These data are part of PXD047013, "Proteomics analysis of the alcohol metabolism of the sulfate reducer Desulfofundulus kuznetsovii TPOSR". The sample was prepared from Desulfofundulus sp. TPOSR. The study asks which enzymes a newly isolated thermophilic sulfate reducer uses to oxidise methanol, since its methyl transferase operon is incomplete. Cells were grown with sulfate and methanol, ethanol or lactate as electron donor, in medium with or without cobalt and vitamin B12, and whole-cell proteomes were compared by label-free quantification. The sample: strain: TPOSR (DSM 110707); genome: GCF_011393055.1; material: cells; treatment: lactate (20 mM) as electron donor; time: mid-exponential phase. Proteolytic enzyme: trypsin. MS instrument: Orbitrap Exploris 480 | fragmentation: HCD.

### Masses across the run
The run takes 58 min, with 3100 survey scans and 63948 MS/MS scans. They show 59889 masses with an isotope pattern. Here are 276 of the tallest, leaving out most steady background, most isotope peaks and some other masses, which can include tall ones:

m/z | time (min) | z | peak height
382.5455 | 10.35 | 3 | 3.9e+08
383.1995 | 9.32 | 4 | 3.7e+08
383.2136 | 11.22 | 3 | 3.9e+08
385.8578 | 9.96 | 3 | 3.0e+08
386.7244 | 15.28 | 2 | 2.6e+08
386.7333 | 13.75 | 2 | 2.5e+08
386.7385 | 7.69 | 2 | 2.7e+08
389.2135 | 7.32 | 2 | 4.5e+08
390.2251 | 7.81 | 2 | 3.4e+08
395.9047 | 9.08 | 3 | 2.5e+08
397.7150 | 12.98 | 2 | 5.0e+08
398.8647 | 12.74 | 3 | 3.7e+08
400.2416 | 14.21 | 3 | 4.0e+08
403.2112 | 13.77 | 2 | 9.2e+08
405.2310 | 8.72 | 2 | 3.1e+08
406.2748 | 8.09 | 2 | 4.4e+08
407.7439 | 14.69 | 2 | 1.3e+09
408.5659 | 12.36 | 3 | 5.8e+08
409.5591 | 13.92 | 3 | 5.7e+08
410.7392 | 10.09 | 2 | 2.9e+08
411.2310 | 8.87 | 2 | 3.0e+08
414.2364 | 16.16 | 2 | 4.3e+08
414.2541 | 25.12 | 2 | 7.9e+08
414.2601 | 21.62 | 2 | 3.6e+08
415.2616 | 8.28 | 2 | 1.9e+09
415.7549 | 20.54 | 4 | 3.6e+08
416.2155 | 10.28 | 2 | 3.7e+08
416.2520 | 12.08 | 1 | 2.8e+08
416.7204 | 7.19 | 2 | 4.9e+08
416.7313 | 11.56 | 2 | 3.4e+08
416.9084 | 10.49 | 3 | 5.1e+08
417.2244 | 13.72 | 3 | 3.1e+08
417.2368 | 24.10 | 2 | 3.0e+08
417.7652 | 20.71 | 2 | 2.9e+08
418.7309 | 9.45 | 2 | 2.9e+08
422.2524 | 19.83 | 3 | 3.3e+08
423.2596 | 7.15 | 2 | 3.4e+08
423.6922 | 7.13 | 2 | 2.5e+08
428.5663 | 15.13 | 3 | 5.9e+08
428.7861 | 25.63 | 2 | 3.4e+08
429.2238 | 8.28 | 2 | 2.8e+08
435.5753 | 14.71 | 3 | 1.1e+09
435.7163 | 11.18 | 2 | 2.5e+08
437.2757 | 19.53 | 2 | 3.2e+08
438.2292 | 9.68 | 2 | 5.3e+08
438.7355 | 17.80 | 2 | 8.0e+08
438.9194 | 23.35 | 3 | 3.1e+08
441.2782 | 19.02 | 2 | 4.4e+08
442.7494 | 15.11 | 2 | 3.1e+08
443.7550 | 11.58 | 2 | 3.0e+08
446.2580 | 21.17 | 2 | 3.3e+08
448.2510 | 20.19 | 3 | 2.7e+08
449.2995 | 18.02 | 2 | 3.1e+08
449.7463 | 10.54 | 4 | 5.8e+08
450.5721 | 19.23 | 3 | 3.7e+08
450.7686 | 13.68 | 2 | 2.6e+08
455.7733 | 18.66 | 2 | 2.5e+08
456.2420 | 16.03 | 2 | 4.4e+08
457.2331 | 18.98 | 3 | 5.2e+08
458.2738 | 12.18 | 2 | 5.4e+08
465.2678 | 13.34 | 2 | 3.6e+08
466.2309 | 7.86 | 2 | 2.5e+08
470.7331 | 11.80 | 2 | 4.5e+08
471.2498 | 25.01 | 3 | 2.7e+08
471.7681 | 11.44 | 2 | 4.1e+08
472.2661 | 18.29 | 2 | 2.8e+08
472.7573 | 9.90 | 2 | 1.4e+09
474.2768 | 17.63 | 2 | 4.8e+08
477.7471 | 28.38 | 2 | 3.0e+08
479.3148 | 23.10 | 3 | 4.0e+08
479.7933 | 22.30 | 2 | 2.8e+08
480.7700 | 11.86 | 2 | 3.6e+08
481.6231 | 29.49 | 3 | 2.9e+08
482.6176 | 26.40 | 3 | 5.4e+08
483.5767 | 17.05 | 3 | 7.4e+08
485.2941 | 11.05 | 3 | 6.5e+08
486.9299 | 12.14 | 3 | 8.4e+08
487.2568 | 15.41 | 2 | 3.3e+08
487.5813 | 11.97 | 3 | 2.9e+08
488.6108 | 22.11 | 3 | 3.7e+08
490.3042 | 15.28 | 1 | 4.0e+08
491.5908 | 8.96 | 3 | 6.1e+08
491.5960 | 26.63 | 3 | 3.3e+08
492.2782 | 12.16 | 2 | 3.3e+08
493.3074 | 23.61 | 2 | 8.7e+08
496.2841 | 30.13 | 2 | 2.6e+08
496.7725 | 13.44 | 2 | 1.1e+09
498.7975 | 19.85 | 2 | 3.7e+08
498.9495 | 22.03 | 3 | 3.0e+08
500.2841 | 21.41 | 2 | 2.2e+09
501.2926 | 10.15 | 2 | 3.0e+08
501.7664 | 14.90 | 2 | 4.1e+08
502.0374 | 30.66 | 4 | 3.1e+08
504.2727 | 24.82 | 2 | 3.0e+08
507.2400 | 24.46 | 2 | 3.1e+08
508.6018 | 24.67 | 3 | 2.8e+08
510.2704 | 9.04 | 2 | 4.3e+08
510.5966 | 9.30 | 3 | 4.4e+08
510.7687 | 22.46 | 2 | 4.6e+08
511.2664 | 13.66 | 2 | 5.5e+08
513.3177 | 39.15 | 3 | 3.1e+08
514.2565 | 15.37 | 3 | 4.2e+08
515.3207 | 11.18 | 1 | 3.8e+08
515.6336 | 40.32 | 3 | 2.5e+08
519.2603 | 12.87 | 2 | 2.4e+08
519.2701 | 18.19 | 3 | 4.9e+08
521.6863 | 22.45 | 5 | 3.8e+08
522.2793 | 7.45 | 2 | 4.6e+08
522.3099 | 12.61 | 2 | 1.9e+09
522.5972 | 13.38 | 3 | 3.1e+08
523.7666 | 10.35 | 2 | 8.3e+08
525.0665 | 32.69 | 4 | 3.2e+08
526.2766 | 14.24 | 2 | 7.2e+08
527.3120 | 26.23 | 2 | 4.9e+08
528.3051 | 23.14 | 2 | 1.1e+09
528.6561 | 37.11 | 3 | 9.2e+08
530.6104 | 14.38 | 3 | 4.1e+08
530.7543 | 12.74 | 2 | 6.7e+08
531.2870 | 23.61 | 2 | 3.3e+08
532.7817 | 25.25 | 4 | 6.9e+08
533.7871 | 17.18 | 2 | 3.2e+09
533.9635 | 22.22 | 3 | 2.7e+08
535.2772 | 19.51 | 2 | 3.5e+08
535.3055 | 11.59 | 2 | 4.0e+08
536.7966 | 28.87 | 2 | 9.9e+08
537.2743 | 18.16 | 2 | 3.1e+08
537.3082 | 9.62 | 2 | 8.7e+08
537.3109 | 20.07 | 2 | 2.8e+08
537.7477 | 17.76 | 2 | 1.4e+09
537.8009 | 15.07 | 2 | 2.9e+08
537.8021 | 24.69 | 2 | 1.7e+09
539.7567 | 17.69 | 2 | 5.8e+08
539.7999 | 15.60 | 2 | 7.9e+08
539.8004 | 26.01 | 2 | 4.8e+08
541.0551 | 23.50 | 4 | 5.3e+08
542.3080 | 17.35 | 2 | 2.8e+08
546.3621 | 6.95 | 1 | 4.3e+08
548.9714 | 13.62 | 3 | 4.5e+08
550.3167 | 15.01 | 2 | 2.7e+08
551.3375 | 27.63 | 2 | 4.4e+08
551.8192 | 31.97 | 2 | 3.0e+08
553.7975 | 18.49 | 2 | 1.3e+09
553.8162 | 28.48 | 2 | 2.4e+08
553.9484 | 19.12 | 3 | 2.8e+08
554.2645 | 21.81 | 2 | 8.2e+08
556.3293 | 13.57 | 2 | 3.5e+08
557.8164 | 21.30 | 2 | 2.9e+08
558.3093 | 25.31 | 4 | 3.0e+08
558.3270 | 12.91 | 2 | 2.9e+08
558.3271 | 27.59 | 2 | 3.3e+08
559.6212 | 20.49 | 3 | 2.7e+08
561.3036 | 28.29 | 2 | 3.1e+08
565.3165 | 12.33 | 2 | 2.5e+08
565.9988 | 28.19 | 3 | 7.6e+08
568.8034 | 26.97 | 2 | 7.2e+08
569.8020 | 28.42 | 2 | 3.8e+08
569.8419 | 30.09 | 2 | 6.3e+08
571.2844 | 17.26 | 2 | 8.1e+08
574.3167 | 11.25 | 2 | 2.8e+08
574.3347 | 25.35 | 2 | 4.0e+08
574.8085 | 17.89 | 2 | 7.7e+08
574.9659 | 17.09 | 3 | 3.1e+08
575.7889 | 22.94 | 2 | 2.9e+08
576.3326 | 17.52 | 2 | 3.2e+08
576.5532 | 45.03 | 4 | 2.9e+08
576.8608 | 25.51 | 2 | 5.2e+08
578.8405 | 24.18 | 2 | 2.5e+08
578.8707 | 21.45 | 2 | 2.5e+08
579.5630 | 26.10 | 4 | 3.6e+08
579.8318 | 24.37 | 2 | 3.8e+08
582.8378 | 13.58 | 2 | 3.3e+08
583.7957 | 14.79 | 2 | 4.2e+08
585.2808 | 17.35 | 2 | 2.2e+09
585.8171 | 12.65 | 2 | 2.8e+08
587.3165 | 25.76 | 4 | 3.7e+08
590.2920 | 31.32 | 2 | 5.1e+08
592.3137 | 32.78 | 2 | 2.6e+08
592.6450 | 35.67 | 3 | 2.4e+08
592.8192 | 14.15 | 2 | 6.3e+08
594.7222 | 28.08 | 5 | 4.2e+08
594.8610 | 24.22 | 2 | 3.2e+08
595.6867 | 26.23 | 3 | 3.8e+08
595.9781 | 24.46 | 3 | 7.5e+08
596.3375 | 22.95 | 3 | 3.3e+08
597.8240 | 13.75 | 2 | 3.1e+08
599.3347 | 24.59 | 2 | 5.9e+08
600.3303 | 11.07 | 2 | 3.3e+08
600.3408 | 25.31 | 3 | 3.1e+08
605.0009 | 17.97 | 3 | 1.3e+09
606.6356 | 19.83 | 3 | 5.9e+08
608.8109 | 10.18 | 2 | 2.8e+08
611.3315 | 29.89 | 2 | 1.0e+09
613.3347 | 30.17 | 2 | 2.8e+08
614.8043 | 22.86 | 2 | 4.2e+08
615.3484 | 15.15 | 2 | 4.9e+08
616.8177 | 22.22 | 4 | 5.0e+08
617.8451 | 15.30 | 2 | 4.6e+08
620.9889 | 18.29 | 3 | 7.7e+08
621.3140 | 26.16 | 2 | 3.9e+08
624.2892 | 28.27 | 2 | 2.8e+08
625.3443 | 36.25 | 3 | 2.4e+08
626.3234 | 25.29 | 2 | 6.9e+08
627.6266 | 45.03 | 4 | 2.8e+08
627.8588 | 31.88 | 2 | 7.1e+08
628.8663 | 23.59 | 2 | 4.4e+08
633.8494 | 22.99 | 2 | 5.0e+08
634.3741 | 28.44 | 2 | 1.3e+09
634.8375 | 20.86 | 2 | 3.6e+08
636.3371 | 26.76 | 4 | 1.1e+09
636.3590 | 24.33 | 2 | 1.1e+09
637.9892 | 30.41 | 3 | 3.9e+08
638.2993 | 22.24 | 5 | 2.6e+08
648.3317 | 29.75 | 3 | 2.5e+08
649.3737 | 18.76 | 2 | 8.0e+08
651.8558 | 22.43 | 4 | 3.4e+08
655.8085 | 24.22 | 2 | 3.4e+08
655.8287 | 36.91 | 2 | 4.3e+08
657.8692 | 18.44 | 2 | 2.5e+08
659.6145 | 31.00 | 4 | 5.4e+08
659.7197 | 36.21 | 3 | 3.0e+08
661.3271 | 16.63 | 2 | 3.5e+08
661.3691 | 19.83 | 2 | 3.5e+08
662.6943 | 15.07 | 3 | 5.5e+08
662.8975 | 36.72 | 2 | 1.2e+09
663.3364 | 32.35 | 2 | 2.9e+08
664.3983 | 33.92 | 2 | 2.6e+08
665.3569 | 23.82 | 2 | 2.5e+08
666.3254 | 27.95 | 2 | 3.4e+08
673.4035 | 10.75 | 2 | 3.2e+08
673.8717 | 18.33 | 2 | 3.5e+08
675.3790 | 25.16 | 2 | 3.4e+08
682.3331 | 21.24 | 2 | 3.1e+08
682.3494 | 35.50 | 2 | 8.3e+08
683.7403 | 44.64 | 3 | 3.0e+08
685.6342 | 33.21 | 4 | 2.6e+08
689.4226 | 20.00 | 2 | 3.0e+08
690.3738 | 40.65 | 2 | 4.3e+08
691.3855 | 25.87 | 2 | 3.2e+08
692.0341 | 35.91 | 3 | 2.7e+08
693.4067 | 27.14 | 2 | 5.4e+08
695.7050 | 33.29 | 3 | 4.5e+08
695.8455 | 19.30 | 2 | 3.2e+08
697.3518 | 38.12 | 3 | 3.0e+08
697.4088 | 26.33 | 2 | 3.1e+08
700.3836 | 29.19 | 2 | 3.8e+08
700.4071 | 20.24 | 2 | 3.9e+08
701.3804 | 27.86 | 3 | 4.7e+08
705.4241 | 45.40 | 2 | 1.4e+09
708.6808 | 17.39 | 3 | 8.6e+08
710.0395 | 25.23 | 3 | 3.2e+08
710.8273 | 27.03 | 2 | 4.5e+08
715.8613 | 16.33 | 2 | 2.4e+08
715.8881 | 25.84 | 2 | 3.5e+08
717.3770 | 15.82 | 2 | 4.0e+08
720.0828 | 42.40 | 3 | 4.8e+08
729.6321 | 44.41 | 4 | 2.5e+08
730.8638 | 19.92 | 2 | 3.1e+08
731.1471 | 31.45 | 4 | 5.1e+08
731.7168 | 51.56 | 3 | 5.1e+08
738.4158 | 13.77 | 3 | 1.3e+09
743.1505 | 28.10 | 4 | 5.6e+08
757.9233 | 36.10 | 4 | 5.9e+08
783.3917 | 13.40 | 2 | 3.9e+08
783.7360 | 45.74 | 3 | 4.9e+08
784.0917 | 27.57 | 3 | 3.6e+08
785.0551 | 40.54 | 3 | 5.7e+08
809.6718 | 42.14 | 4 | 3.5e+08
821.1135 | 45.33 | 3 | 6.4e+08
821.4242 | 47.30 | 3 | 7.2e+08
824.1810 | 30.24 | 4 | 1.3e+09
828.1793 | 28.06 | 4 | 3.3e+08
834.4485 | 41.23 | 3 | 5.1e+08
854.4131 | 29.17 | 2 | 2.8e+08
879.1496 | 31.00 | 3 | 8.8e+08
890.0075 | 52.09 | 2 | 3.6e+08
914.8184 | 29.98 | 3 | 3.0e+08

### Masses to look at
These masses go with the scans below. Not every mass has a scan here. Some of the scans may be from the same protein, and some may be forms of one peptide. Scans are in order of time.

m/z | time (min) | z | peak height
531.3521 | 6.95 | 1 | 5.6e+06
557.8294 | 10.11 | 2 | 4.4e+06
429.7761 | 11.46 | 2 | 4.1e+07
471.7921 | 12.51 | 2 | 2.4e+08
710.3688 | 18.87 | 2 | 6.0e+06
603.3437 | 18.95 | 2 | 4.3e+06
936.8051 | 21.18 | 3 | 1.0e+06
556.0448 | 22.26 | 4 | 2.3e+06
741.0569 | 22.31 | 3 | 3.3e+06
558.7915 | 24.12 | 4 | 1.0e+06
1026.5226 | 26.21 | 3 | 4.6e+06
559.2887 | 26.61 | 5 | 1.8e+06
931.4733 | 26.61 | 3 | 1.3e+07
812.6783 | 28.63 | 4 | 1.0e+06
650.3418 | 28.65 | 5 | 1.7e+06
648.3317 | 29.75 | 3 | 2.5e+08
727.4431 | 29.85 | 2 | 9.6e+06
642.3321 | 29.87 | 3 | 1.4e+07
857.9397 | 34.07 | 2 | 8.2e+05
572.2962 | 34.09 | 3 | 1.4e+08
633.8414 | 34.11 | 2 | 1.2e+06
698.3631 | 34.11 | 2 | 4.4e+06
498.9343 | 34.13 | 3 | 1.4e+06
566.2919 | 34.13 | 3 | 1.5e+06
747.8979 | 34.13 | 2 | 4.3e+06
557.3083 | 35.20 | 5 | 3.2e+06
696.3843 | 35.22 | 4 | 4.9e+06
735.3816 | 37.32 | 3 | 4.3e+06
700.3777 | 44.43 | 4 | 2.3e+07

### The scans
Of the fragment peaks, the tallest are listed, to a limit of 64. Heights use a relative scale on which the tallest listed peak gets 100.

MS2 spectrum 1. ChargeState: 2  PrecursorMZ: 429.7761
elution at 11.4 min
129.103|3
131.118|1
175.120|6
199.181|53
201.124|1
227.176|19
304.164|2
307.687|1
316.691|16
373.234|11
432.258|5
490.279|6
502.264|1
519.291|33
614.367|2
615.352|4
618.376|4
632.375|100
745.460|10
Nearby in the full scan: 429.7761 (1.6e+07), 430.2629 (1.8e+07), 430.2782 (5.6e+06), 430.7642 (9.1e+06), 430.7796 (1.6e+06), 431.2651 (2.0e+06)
Proposed peptides:
1. LILSKER (confident, 98%)
Identified fragments:
175.120 y1
304.164 y2
432.258 y3
519.291 y4
632.375 y5
316.691 y5++
745.460 y6
373.234 y6++
227.176 b2
502.264 y4-NH3
614.367 y5-H2O
615.352 y5-NH3
307.687 y5-H2O++
199.181 a2
201.124 internal LS

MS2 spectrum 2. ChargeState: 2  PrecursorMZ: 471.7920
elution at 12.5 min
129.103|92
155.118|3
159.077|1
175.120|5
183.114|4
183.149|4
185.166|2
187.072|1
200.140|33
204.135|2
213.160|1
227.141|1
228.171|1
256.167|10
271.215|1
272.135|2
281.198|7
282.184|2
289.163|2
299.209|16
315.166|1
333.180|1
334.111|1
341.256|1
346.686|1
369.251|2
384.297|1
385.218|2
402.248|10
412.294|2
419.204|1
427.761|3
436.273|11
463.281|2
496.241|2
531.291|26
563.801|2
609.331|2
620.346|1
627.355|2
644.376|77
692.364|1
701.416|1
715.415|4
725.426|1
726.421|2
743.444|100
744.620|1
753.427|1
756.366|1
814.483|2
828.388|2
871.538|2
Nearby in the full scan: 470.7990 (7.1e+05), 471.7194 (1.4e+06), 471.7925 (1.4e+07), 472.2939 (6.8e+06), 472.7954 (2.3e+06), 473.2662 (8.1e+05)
Proposed peptides:
1. AKVIELNR (confident, 99%)
Identified fragments:
175.120 y1
289.163 y2
402.248 y3
531.291 y4
644.376 y5
743.444 y6
871.538 y7
436.273 y7++
200.140 b2
299.209 b3
412.294 b4
272.135 y2-NH3
385.218 y3-NH3
627.355 y5-NH3
726.421 y6-NH3
427.761 y7-NH3++
183.114 b2-NH3
281.198 b3-H2O
282.184 b3-NH3
271.215 a3
384.297 a4
463.281 precursor-NH3++
185.166 internal VI-CO
213.160 internal VI
228.171 internal KV
341.256 internal KVI

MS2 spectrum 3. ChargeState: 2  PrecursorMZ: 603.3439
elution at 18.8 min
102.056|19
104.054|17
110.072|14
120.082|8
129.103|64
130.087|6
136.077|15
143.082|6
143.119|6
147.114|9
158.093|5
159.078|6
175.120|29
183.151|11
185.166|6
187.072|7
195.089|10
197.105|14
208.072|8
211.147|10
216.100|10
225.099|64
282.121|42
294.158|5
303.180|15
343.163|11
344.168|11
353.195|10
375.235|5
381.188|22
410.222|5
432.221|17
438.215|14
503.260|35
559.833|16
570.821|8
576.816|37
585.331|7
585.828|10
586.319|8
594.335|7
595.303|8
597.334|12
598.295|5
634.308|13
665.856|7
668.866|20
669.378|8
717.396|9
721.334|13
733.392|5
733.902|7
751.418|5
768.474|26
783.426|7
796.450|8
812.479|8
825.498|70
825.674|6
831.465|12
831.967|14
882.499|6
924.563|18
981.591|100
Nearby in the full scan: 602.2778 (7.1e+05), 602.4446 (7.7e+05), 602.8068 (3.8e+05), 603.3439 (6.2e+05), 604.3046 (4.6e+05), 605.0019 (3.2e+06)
Proposed peptides:
1. SHGVGPGILAAAR (confident, 99%)
Identified fragments:
175.120 y1
768.474 y8
825.498 y9
924.563 y10
981.591 y11
559.833 y12++
225.099 b2
282.121 b3
381.188 b4
438.215 b5
158.093 y1-NH3
197.105 a2
353.195 a4
594.335 precursor-H2O++
143.082 internal AA
195.089 internal HG
294.158 internal HGV
110.072 imm H

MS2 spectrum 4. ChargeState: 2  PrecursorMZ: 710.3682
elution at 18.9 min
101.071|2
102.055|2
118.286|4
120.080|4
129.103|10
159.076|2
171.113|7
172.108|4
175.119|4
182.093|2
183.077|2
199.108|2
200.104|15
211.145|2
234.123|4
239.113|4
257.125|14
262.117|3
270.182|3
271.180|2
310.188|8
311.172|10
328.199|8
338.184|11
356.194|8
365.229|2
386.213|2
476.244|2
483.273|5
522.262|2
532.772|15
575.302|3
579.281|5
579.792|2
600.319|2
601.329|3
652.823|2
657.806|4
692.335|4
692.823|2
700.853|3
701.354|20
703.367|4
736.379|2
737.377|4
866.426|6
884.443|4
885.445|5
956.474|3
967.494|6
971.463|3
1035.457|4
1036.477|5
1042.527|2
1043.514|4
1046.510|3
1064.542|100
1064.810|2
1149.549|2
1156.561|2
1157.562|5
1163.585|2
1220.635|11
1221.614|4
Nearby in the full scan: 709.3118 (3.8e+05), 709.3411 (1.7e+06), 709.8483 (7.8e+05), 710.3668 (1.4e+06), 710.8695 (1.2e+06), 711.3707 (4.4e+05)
Proposed peptides:
1. QAGVPTYQVETAR (confident, 99%)
Identified fragments:
175.119 y1
476.244 y4
703.367 y6
866.426 y7
967.494 y8
1064.542 y9
532.772 y9++
1163.585 y10
1220.635 y11
200.104 b2
257.125 b3
356.194 b4
1046.510 y9-H2O
182.093 b2-H2O
183.077 b2-NH3
239.113 b3-H2O
338.184 b4-H2O
1156.561 b11-H2O
1157.562 b11-NH3
101.071 a1
172.108 a2
328.199 a4
701.354 precursor-H2O++
171.113 internal PT-CO
199.108 internal PT
102.055 imm E

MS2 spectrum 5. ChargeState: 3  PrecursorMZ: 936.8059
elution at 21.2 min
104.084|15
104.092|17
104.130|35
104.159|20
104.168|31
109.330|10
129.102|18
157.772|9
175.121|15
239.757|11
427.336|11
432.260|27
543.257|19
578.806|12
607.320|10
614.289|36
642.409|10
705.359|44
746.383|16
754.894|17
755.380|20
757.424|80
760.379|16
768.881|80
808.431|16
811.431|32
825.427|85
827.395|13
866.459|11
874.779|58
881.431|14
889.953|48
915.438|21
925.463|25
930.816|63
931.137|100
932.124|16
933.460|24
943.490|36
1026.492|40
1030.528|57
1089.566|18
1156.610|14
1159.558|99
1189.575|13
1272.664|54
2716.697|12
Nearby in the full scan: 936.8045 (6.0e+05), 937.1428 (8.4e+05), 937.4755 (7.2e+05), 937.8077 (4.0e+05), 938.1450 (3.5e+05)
Proposed peptides:
1. ADAERAW[Oxidation]VKLNEHLESGEPVEGTVR (leaning, 75%)
Identified fragments:
175.121 y1
432.260 y4
757.424 y7
943.490 y9
1030.528 y10
1159.558 y11
1272.664 y12
705.359 y13++
543.257 b5
614.289 b6
915.438 b8
1156.610 b10
578.806 b10++
768.881 b13++
825.427 b14++
889.953 b15++
933.460 b16++
1026.492 b18++
925.463 y9-H2O
1089.566 y19-NH3++
760.379 b13-NH3++
881.431 b15-NH3++
930.816 precursor-H2O+++
931.137 precursor-NH3+++

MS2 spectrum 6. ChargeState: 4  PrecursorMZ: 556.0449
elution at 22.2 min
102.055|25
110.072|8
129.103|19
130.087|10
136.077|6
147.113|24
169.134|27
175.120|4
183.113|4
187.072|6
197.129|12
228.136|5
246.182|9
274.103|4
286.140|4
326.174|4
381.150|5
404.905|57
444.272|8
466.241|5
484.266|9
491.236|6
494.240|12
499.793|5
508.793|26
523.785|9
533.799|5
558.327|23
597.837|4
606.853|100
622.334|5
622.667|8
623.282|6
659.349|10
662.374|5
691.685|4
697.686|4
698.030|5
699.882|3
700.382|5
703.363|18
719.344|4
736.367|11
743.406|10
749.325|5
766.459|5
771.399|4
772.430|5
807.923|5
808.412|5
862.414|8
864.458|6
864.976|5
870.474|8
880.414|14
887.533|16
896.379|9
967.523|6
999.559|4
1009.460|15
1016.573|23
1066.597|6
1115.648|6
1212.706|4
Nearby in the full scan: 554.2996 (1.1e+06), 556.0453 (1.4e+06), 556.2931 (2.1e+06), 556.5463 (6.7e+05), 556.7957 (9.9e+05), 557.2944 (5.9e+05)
Proposed peptides:
1. LNEHLESGEPVEGTVREVVK (confident, 99%)
Identified fragments:
147.113 y1
246.182 y2
887.533 y8
444.272 y8++
1016.573 y9
508.793 y9++
1115.648 y10
558.327 y10++
1212.706 y11
606.853 y11++
404.905 y11+++
699.882 y13++
743.406 y14++
807.923 y15++
864.458 y16++
622.334 y17+++
703.363 y19+++
228.136 b2
494.240 b4
736.367 b6
880.414 b8
1009.460 b9
129.103 y1-H2O
130.087 y1-NH3
999.559 y9-NH3
499.793 y9-H2O++
662.374 y12-H2O++
719.344 b6-NH3
862.414 b8-H2O
466.241 a4
169.134 internal PV-CO
187.072 internal GE
197.129 internal PV
274.103 internal ESG
286.140 internal VEG
326.174 internal EPV
102.055 imm E
110.072 imm H
622.667 y17+++ M+1
700.382 y13++ M+1

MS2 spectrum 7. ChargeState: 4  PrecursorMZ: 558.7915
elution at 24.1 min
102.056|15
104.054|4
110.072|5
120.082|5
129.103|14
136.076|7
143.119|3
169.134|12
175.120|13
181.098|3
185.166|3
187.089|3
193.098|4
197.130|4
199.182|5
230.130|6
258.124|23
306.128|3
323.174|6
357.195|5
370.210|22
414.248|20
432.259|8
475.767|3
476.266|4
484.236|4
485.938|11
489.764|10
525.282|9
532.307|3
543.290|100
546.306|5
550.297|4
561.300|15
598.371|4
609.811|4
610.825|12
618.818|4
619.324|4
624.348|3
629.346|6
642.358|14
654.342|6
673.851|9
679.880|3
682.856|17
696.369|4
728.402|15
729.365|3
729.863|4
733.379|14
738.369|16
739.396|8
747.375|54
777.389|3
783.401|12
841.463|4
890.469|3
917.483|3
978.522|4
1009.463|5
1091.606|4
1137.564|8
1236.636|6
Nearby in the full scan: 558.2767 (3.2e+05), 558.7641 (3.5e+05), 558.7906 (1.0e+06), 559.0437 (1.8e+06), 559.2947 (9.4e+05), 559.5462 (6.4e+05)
Proposed peptides: unassigned

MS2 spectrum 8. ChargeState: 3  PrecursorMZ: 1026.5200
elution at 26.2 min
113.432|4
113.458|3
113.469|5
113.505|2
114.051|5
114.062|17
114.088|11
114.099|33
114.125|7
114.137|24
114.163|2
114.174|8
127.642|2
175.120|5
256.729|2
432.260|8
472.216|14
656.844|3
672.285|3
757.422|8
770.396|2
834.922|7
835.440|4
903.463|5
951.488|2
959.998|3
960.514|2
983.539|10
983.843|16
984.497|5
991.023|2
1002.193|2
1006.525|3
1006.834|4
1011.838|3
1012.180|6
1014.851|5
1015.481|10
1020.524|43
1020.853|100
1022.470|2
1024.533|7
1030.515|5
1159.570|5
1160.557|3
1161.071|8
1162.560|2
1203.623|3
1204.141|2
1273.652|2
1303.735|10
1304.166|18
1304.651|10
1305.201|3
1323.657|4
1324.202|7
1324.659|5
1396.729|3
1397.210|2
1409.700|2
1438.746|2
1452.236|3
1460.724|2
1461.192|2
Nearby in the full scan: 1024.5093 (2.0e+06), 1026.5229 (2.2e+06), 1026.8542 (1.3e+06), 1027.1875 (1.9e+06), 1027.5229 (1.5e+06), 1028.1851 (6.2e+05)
Proposed peptides:
1. ERADAERAWVKLNEHLESGEPVEGTVR (fairly confident, 90%)
Identified fragments:
175.120 y1
432.260 y4
757.422 y7
1030.515 y10
1159.570 y11
1409.700 y13
1203.623 y21++
1396.729 y25++
472.216 b4
672.285 b6
656.844 b11++
770.396 b13++
834.922 b14++
903.463 b15++
959.998 b16++
1024.533 b17++
1161.071 b20++
1323.657 b23++
1452.236 b26++
951.488 b16-NH3++
1020.524 precursor-H2O+++
1020.853 precursor-NH3+++

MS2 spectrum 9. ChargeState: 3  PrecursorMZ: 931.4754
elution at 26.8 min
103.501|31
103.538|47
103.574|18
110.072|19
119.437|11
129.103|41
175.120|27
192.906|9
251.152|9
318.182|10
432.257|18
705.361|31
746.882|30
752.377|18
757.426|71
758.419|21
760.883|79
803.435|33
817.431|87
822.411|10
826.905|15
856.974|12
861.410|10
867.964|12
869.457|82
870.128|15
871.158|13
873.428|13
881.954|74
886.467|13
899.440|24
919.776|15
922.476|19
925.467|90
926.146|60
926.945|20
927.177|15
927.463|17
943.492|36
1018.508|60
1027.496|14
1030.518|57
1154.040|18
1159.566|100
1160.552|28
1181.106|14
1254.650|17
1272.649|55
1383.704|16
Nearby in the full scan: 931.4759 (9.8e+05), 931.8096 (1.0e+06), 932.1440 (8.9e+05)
Against scan 8, the neutral mass is about 285.13 Da lighter. The peaks in common include that scan's y1, y4, y7, y10 and y11. Shifted by that mass, divided by the ion's charge: scan 8's b15++ to 760.883 (b13++ here), b16++ to 817.431 (b14++ here), b17++ to 881.954 (b15++ here), b20++ to 1018.508 (b18++ here).
Proposed peptides:
1. ADAERAWVKLNEHLESGEPVEGTVR (confident, 99%)
Identified fragments:
175.120 y1
432.257 y4
757.426 y7
886.467 y8
943.492 y9
1030.518 y10
1159.566 y11
1272.649 y12
705.361 y13++
826.905 y15++
899.440 b8
1254.650 b11
1383.704 b12
760.883 b13++
817.431 b14++
881.954 b15++
925.467 b16++
1018.508 b18++
869.457 y8-NH3
752.377 b13-NH3++
873.428 b15-NH3++
251.152 internal HL
110.072 imm H

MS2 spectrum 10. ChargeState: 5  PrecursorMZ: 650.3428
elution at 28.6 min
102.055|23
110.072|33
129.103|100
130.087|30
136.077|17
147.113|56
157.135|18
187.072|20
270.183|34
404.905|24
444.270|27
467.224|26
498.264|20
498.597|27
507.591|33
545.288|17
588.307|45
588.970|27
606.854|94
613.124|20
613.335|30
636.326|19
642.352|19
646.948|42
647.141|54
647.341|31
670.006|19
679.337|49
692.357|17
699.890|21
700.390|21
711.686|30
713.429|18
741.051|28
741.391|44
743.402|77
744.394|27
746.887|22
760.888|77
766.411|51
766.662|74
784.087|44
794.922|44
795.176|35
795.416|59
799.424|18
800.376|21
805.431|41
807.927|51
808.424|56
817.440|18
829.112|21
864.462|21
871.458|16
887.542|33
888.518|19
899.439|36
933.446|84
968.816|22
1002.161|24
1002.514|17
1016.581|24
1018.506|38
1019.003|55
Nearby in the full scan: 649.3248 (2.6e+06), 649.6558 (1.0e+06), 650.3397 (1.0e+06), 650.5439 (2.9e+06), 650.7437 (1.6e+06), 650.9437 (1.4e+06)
Against scan 9, this peptide measures about 455.27 Da heavier. Recurring here: scan 9's b8, b13++, b14++ and b18++. Shifted by that mass: that scan's y4 to 887.542 (y8 here).
Proposed peptides:
1. ADAERAWVKLNEHLESGEPVEGTVREVVK (confident, 99%)
Identified fragments:
147.113 y1
887.542 y8
444.270 y8++
1016.581 y9
606.854 y11++
404.905 y11+++
699.890 y13++
743.402 y14++
807.927 y15++
864.462 y16++
741.051 y20+++
187.072 b2
800.376 b7
899.439 b8
692.357 b12++
760.888 b13++
507.591 b13+++
817.440 b14++
545.288 b14+++
588.307 b15+++
636.326 b17+++
1018.506 b18++
679.337 b18+++
711.686 b19+++
129.103 y1-H2O
130.087 y1-NH3
808.424 b14-H2O++
467.224 internal HLES
102.055 imm E
110.072 imm H
700.390 y13++ M+1
741.391 y20+++ M+1
1019.003 b18++ M+1

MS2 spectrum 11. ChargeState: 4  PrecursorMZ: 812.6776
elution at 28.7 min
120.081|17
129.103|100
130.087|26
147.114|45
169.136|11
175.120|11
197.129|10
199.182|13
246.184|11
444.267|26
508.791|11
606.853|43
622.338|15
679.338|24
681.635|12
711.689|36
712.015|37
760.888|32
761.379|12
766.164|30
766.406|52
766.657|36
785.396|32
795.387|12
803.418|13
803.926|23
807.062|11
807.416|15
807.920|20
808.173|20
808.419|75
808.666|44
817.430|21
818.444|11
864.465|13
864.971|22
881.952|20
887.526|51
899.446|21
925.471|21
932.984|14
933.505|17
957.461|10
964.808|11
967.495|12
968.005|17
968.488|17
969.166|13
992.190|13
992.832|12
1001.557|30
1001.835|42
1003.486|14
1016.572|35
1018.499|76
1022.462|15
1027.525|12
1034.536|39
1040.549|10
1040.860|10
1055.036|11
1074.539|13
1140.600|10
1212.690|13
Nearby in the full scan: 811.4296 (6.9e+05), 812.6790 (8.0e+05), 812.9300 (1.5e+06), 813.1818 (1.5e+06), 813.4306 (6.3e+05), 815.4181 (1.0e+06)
The same neutral mass as scan 10, at another charge and at about the same time. Shared peaks include scan 10's b19+++, y1, y8, y8++, y9, y11++, y15++ and y16++.
Proposed peptides:
1. ADAERAWVKLNEHLESGEPVEGTVREVVK (confident, 99%)
Identified fragments:
147.114 y1
246.184 y2
887.526 y8
444.267 y8++
1016.572 y9
508.791 y9++
1212.690 y11
606.853 y11++
807.920 y15++
864.465 y16++
932.984 y17++
622.338 y17+++
766.164 y27++++
899.446 b8
1027.525 b9
1140.600 b10
760.888 b13++
817.430 b14++
881.952 b15++
925.471 b16++
1018.499 b18++
679.338 b18+++
711.689 b19+++
968.488 b26+++
1034.536 b28+++
129.103 y1-H2O
130.087 y1-NH3
808.173 precursor-H2O++++
808.419 precursor-NH3++++
169.136 internal PV-CO
197.129 internal PV
808.666 precursor-NH3++++ M+1
864.971 y16++ M+1

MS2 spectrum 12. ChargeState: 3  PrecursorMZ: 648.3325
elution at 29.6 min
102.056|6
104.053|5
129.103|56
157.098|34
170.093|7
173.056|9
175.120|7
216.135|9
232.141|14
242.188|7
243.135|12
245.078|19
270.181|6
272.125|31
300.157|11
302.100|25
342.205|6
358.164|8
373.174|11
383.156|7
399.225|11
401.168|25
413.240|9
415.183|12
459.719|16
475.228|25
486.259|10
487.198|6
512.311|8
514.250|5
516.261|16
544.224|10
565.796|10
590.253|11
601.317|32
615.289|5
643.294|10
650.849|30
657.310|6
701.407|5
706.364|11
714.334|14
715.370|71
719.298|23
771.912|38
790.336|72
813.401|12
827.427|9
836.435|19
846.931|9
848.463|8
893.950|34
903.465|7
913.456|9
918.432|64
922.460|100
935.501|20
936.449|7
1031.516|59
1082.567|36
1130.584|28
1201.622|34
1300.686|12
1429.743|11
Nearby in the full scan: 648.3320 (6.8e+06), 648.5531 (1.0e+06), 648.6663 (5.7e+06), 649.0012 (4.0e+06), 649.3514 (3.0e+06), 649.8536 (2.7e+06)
Proposed peptides:
1. VGDEIEVAVIKAEDNEGR (confident, 99%)
Identified fragments:
175.120 y1
232.141 y2
475.228 y4
590.253 y5
719.298 y6
790.336 y7
918.432 y8
459.719 y8++
1031.516 y9
516.261 y9++
1130.584 y10
565.796 y10++
1201.622 y11
601.317 y11++
1300.686 y12
650.849 y12++
1429.743 y13
715.370 y13++
771.912 y14++
836.435 y15++
893.950 y16++
922.460 y17++
157.098 b2
272.125 b3
401.168 b4
514.250 b5
643.294 b6
813.401 b8
706.364 y13-H2O++
827.427 y15-H2O++
913.456 y17-H2O++
383.156 b4-H2O
129.103 a2
373.174 a4
486.259 a5
173.056 internal GD
242.188 internal IK
243.135 internal EI
245.078 internal DE
270.181 internal VAV
300.157 internal EVA
302.100 internal GDE
342.205 internal IEV
358.164 internal DEI
399.225 internal EVAV
413.240 internal IEVA
415.183 internal GDEI
102.056 imm E

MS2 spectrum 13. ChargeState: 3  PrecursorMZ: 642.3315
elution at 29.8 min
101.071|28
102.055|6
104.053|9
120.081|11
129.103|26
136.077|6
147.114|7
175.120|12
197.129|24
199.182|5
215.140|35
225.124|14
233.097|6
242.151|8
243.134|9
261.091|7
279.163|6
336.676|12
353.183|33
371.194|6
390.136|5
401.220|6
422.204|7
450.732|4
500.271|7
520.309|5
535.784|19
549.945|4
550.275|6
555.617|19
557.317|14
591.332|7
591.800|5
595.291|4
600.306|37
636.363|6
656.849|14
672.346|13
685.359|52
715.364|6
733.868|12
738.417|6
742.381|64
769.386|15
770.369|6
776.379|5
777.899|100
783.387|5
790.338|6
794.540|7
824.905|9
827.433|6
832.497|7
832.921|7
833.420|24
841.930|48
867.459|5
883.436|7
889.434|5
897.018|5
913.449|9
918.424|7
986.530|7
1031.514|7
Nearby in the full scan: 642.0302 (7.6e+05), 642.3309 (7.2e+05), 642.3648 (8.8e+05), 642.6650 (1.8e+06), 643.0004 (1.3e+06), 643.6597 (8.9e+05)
Proposed peptides:
1. VGDE[Dehydrated]IEVAVIKAEDNEGR (doubtful, 25%)
2. VGD[Dehydrated]EIEVAVIKAEDNEGR (doubtful, 10%)
Localization is not certain.
Identified fragments, taking the likeliest candidate:
175.120 y1
790.338 y7
918.424 y8
1031.514 y9
715.364 y13++
827.433 y15++
913.449 y17++
129.103 a2
102.055 imm E

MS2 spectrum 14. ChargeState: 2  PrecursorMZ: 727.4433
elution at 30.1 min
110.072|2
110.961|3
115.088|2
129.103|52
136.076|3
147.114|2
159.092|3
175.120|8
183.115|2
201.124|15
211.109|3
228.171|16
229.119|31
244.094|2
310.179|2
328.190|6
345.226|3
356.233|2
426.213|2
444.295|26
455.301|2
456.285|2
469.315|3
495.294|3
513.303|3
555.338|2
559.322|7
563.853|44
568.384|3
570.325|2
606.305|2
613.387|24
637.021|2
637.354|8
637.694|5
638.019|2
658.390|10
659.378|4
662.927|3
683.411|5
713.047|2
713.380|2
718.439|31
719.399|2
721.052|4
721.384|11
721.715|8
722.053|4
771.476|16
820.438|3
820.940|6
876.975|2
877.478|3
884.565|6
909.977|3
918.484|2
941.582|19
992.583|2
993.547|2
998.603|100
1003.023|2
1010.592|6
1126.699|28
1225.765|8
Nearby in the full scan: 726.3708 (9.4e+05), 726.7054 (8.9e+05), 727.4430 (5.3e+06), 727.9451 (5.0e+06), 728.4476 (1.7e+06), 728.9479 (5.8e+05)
Proposed peptides:
1. EVVKGGLLVDVGLR (confident, 99%)
Identified fragments:
175.120 y1
345.226 y3
444.295 y4
559.322 y5
658.390 y6
771.476 y7
884.565 y8
941.582 y9
998.603 y10
1126.699 y11
563.853 y11++
1225.765 y12
613.387 y12++
662.927 y13++
229.119 b2
328.190 b3
456.285 b4
513.303 b5
570.325 b6
683.411 b7
1010.592 b10
555.338 b11++
211.109 b2-H2O
310.179 b3-H2O
495.294 b5-H2O
992.583 b10-H2O
201.124 a2
718.439 precursor-H2O++
228.171 internal VK
356.233 internal KGGL

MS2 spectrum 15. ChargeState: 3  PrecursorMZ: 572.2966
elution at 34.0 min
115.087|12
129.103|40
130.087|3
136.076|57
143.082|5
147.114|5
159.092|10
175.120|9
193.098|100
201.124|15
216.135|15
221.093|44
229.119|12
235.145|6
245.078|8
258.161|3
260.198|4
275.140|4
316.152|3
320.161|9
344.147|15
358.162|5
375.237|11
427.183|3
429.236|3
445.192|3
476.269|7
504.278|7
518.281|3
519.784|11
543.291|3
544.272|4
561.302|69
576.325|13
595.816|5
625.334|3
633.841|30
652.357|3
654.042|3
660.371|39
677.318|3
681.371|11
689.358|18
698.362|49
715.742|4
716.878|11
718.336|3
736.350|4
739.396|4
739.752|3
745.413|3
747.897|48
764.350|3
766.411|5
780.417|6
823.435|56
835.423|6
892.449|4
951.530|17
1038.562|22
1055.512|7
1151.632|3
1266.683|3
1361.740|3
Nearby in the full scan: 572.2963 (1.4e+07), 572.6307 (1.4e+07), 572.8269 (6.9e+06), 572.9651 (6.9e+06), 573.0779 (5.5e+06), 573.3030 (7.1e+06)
Proposed peptides:
1. GYVEDLSKYVGETVR (confident, 99%)
Identified fragments:
175.120 y1
375.237 y3
504.278 y4
561.302 y5
660.371 y6
823.435 y7
951.530 y8
476.269 y8++
1038.562 y9
519.784 y9++
576.325 y10++
1266.683 y11
633.841 y11++
698.362 y12++
747.897 y13++
221.093 b2
320.161 b3
677.318 b6
764.350 b7
892.449 b8
1055.512 b9
543.291 y5-H2O
544.272 y5-NH3
625.334 y11-NH3++
689.358 y12-H2O++
193.098 a2
736.350 a7
201.124 internal LS
216.135 internal SK
229.119 internal VE
245.078 internal ED
316.152 internal DLS
344.147 internal VED
358.162 internal EDL
445.192 internal EDLS
136.076 imm Y

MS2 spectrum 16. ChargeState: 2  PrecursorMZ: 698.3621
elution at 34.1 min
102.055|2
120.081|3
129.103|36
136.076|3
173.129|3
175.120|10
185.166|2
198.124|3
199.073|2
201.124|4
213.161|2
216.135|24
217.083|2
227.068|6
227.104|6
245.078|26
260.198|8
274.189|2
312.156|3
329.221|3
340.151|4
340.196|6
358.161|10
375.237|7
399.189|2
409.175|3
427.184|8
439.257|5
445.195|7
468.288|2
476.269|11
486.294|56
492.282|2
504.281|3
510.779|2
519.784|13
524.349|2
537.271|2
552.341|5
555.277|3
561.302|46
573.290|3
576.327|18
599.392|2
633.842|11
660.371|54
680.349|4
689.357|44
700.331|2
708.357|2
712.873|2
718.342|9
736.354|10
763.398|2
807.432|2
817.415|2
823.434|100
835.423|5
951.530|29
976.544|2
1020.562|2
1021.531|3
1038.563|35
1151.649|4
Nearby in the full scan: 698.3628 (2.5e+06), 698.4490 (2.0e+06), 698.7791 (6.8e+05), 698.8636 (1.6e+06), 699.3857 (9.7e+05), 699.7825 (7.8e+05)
Against scan 15, this peptide measures about 319.16 Da lighter. The two peak together, so the shorter may have broken off the longer in the ion source. Recurring here: that scan's y6, y7, y8, y8++, y9, y9++, y10++ and y11++. Shifted by that mass: scan 15's b6 to 358.161 (b3 here), b7 to 445.195 (b4 here), b8 to 573.290 (b5 here), b9 to 736.354 (b6 here).
Proposed peptides:
1. EDLSKYVGETVR (confident, 99%)
Identified fragments:
175.120 y1
274.189 y2
375.237 y3
504.281 y4
561.302 y5
660.371 y6
823.434 y7
951.530 y8
476.269 y8++
1038.563 y9
519.784 y9++
1151.649 y10
576.327 y10++
633.842 y11++
245.078 b2
358.161 b3
445.195 b4
573.290 b5
736.354 b6
835.423 b7
1021.531 y9-NH3
510.779 y9-H2O++
227.068 b2-H2O
340.151 b3-H2O
427.184 b4-H2O
555.277 b5-H2O
718.342 b6-H2O
817.415 b7-H2O
102.055 a1
217.083 a2
708.357 a6
807.432 a7
689.357 precursor-H2O++
173.129 internal LS-CO
198.124 internal SK-H2O
201.124 internal LS
216.135 internal SK
329.221 internal LSK
492.282 internal LSKY
136.076 imm Y

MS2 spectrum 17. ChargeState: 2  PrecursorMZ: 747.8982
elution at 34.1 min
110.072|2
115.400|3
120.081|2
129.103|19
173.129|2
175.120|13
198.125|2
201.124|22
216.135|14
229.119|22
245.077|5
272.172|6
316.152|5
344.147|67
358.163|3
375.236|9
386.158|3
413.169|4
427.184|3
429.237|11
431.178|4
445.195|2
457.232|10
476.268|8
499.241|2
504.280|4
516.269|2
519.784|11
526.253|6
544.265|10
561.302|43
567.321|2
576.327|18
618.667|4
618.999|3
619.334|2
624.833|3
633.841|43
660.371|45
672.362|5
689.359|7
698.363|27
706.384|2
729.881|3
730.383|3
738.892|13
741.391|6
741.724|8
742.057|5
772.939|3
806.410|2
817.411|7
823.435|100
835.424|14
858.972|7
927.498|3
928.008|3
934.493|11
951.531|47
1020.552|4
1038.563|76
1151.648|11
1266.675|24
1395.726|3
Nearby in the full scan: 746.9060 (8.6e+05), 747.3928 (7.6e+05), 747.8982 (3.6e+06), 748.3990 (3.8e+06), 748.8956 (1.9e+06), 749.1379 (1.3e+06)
Against scan 16, this peptide measures about 99.07 Da heavier. The two peak together, so the shorter may have broken off the longer in the ion source. Recurring here: scan 16's y7, y8, y8++, y9, y9++, y10, y10++ and y11++. Moved by the same mass: that scan's b2 to 344.147 (b3 here), b3 to 457.232 (b4 here), b4 to 544.265 (b5 here), b5 to 672.362 (b6 here), b6 to 835.424 (b7 here).
Proposed peptides:
1. VEDLSKYVGETVR (confident, 99%)
Identified fragments:
175.120 y1
375.236 y3
504.280 y4
561.302 y5
660.371 y6
823.435 y7
951.531 y8
476.268 y8++
1038.563 y9
519.784 y9++
1151.648 y10
576.327 y10++
1266.675 y11
633.841 y11++
1395.726 y12
698.363 y12++
229.119 b2
344.147 b3
457.232 b4
544.265 b5
672.362 b6
835.424 b7
934.493 b8
806.410 y7-NH3
1020.552 y9-H2O
567.321 y10-H2O++
624.833 y11-H2O++
689.359 y12-H2O++
526.253 b5-H2O
817.411 b7-H2O
201.124 a2
316.152 a3
429.237 a4
516.269 a5
738.892 precursor-H2O++
198.125 internal SK-H2O
216.135 internal SK
245.077 internal ED
358.163 internal EDL
445.195 internal EDLS

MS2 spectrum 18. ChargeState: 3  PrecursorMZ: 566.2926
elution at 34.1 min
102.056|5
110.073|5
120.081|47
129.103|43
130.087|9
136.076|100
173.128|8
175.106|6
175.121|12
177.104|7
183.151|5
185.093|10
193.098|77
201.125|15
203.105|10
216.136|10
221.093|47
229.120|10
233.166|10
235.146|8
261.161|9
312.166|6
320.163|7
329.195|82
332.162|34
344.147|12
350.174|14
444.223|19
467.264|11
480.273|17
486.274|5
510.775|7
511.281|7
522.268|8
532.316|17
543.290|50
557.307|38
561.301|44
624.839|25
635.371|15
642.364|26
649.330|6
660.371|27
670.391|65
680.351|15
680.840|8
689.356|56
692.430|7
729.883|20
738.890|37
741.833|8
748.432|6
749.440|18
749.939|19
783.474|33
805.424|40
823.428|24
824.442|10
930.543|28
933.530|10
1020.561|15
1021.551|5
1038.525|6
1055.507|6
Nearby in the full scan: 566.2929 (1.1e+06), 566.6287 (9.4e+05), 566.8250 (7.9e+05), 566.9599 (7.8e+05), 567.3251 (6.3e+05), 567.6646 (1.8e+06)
Proposed peptides: none found

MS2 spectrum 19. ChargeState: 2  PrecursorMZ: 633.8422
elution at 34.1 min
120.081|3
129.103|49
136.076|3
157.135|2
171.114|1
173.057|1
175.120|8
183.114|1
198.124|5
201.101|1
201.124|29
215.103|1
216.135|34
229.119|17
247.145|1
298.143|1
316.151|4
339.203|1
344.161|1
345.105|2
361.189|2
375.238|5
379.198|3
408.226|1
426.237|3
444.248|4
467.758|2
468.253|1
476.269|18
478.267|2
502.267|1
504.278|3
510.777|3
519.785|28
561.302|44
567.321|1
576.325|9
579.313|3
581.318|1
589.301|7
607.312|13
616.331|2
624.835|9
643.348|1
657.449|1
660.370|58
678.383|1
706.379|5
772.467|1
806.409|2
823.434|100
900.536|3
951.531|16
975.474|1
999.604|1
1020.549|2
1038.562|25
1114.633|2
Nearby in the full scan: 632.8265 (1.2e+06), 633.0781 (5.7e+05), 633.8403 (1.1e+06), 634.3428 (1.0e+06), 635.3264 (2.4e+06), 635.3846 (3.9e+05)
Compared with scan 16, this peptide measures about 129.04 Da lighter. The two peak together, so the shorter may have broken off the longer in the ion source. The peaks in common include that scan's y5, y6, y7, y8, y8++, y9, y9++ and y10++. Moved by the same mass: scan 16's b3 to 229.119 (b2 here), b4 to 316.151 (b3 here), b5 to 444.248 (b4 here), b6 to 607.312 (b5 here), b7 to 706.379 (b6 here).
Proposed peptides:
1. DLSKYVGETVR (confident, 99%)
Identified fragments:
175.120 y1
375.238 y3
504.278 y4
561.302 y5
660.370 y6
823.434 y7
951.531 y8
476.269 y8++
1038.562 y9
519.785 y9++
576.325 y10++
229.119 b2
316.151 b3
444.248 b4
607.312 b5
706.379 b6
643.348 y6-NH3
806.409 y7-NH3
467.758 y8-NH3++
1020.549 y9-H2O
510.777 y9-H2O++
567.321 y10-H2O++
298.143 b3-H2O
426.237 b4-H2O
589.301 b5-H2O
975.474 b9-H2O
201.124 a2
579.313 a5
678.383 a6
624.835 precursor-H2O++
198.124 internal SK-H2O
216.135 internal SK
361.189 internal SKY-H2O
379.198 internal SKY
478.267 internal SKYV
136.076 imm Y

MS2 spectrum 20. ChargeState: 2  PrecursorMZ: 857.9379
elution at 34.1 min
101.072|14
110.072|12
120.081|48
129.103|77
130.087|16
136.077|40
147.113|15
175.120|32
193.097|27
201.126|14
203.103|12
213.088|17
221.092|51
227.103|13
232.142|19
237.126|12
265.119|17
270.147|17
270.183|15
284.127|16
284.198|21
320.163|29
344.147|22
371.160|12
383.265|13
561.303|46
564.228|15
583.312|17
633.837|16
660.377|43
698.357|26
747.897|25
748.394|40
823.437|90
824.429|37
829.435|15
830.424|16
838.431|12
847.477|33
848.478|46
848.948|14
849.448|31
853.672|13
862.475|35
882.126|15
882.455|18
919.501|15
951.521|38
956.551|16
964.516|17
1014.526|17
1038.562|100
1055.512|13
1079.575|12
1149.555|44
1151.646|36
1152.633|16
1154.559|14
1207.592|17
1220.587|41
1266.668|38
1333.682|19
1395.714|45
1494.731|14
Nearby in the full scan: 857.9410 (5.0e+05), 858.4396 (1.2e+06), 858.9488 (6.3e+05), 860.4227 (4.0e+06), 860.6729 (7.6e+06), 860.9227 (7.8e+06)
The same neutral mass as scan 15, at another charge and at about the same time. Shared peaks include scan 15's y6, y7, y8, y9, y11, y11++, y12++ and y13++.
Proposed peptides:
1. GYVEDLSKYVGETVR (confident, 99%)
Identified fragments:
175.120 y1
561.303 y5
660.377 y6
823.437 y7
951.521 y8
1038.562 y9
1151.646 y10
1266.668 y11
633.837 y11++
1395.714 y12
698.357 y12++
747.897 y13++
829.435 y14++
221.092 b2
320.163 b3
564.228 b5
1055.512 b9
1154.559 b10
193.097 a2
201.126 internal LS
344.147 internal VED
136.077 imm Y
748.394 y13++ M+1
Probably co-isolated: LAVVLAGDDPASVVYAR/2 at m/z 858.47, with b3 284.198, b4 383.265, y8 862.475, y11 1149.555, y12 1220.587, y13 1333.682

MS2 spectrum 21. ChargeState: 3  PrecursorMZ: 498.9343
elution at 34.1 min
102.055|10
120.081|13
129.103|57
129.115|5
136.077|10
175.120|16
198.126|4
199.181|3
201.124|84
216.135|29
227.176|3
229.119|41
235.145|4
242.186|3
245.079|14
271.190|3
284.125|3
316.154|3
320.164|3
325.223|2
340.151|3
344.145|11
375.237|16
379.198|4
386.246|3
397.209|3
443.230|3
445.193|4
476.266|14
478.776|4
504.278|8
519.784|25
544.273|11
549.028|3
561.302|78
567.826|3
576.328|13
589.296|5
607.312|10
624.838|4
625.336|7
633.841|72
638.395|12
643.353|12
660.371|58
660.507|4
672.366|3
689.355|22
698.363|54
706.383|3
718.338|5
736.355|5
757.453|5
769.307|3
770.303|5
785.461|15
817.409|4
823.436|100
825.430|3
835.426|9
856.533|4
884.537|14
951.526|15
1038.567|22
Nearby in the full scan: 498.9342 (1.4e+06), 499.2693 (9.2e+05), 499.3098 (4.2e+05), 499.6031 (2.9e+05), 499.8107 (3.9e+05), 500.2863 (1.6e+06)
Same neutral mass as scan 17, in a different charge state and at about the same time. The peaks in common include that scan's y7, y8, y8++, y9, y9++, y10++, y11++ and y12++.
Proposed peptides:
1. VEDLSKYVGETVR (confident, 99%)
Identified fragments:
175.120 y1
375.237 y3
504.278 y4
561.302 y5
660.371 y6
823.436 y7
951.526 y8
476.266 y8++
1038.567 y9
519.784 y9++
576.328 y10++
633.841 y11++
698.363 y12++
229.119 b2
344.145 b3
672.366 b6
835.426 b7
544.273 y5-NH3
624.838 y11-H2O++
689.355 y12-H2O++
817.409 b7-H2O
201.124 a2
316.154 a3
198.126 internal SK-H2O
216.135 internal SK
245.079 internal ED
320.164 internal YVG
379.198 internal SKY
445.193 internal EDLS
102.055 imm E
129.115 imm R
136.077 imm Y

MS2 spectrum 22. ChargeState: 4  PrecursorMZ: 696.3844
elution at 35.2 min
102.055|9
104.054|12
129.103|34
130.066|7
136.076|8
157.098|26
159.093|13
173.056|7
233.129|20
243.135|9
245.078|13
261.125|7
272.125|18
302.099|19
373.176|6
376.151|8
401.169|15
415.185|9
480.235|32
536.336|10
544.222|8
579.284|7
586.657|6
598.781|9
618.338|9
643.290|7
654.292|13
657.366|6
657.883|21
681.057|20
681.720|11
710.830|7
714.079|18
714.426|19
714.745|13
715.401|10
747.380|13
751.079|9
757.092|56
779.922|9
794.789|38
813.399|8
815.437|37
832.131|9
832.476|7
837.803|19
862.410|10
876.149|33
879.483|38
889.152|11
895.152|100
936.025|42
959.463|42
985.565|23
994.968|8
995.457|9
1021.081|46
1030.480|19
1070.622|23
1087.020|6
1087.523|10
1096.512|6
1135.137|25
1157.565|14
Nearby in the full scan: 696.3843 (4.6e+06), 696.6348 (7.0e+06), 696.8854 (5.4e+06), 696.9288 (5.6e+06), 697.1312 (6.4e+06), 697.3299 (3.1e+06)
Against scan 12, the neutral mass is about 839.53 Da heavier. Recurring here: that scan's b2, b3, b4, b6 and b8. Moved by the same mass, divided by the ion's charge: that scan's y8++ to 879.483 (y15++ here), y9++ to 936.025 (y16++ here), y10++ to 985.565 (y17++ here), y11++ to 1021.081 (y18++ here), y12++ to 1070.622 (y19++ here).
Proposed peptides:
1. VGDEIEVAVIKAEDNEGRLILSKER (confident, 99%)
Identified fragments:
536.336 y9++
657.883 y11++
715.401 y12++
779.922 y13++
815.437 y14++
879.483 y15++
586.657 y15+++
936.025 y16++
985.565 y17++
1021.081 y18++
681.057 y18+++
1070.622 y19++
714.079 y19+++
1135.137 y20++
757.092 y20+++
794.789 y21+++
837.803 y22+++
876.149 y23+++
657.366 y23++++
895.152 y24+++
157.098 b2
272.125 b3
401.169 b4
643.290 b6
813.399 b8
129.103 a2
373.176 a4
173.056 internal GD
243.135 internal EI
245.078 internal DE
302.099 internal GDE
415.185 internal GDEI
102.055 imm E

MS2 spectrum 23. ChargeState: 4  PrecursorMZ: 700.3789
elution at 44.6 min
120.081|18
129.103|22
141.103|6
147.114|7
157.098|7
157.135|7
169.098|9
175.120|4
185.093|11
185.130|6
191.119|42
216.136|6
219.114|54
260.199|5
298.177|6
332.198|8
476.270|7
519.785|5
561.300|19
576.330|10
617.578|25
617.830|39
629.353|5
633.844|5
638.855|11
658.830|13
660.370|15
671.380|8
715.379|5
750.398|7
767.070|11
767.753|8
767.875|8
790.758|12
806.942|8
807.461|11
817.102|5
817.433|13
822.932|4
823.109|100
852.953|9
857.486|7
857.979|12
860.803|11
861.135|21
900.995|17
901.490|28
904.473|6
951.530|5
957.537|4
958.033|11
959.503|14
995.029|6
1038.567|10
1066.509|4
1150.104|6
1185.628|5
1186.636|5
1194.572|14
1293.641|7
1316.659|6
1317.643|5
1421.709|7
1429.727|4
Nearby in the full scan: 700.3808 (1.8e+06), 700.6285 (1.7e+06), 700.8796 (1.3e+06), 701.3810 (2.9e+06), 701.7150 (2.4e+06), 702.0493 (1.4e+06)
Against scan 15, this peptide measures about 1083.62 Da heavier. Recurring here: scan 15's y5, y6, y8, y8++, y9, y9++, y10++ and y11++.
Proposed peptides:
1. AFLPASLVERGYVEDLSKYVGETVR (fairly confident, 90%)
Identified fragments:
175.120 y1
561.300 y5
660.370 y6
951.530 y8
476.270 y8++
1038.567 y9
519.785 y9++
576.330 y10++
633.844 y11++
1150.104 y20++
767.070 y20+++
1185.628 y21++
790.758 y21+++
823.109 y22+++
617.578 y22++++
860.803 y23+++
219.114 b2
332.198 b3
191.119 a2
129.103 internal VG-CO
141.103 internal PA-CO
157.098 internal VG
169.098 internal PA
216.136 internal SK
120.081 imm F
617.830 y22++++ M+1
861.135 y23+++ M+1
Probably co-isolated: LAGGVAVIQVGAATETEMKEK/3 at m/z 701.38, with y1 147.114, b2 185.130, y9 1066.509, y11 1194.572, y12 1293.641, y13 1421.709

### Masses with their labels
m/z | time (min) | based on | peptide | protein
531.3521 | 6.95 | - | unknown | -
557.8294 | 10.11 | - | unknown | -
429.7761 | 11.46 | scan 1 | LILSKER | ispH
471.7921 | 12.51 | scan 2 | AKVIELNR | ispH
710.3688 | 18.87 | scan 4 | QAGVPTYQVETAR | ispH
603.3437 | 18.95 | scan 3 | SHGVGPGILAAAR | ispH
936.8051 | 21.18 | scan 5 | ADAERAW[Oxidation]VKLNEHLESGEPVEGTVR (uncertain) | ispH, if the peptide is right
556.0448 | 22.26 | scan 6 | LNEHLESGEPVEGTVREVVK | ispH
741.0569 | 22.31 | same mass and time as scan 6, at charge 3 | LNEHLESGEPVEGTVREVVK | ispH
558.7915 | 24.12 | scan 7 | unknown | -
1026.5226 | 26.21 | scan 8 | ERADAERAWVKLNEHLESGEPVEGTVR | ispH
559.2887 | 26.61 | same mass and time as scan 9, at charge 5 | ADAERAWVKLNEHLESGEPVEGTVR | ispH
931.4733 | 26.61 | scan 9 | ADAERAWVKLNEHLESGEPVEGTVR | ispH
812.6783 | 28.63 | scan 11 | ADAERAWVKLNEHLESGEPVEGTVREVVK | ispH
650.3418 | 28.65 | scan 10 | ADAERAWVKLNEHLESGEPVEGTVREVVK | ispH
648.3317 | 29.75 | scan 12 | VGDEIEVAVIKAEDNEGR | ispH
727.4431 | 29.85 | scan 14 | EVVKGGLLVDVGLR | ispH
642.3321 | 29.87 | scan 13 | VGDE[Dehydrated]IEVAVIKAEDNEGR (only a guess) | ispH, if the peptide is right
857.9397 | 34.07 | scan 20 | GYVEDLSKYVGETVR | ispH
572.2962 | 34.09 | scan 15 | GYVEDLSKYVGETVR | ispH
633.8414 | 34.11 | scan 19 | DLSKYVGETVR | ispH
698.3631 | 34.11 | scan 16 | EDLSKYVGETVR | ispH
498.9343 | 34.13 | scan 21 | VEDLSKYVGETVR | ispH
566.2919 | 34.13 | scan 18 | unknown | -
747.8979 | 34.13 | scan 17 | VEDLSKYVGETVR | ispH
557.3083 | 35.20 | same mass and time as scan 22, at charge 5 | VGDEIEVAVIKAEDNEGRLILSKER | ispH
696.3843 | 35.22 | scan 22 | VGDEIEVAVIKAEDNEGRLILSKER | ispH
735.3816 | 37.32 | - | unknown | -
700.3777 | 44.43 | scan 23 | AFLPASLVERGYVEDLSKYVGETVR | ispH

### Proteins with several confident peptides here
- Scans 1, 2, 3, 4, 6, 8, 9, 10, 11, 12, 14, 15, 16, 17, 19, 20, 21, 22 and 23: 16 peptides of 4-hydroxy-3-methylbut-2-enyl diphosphate reductase (ispH, A0A1M6HHQ0, Desulfofundulus thermosubterraneus). These scans cover residues 51-63, 208-220 and 391-487 of its 709 residues. Scans 5 and 13 may belong here too.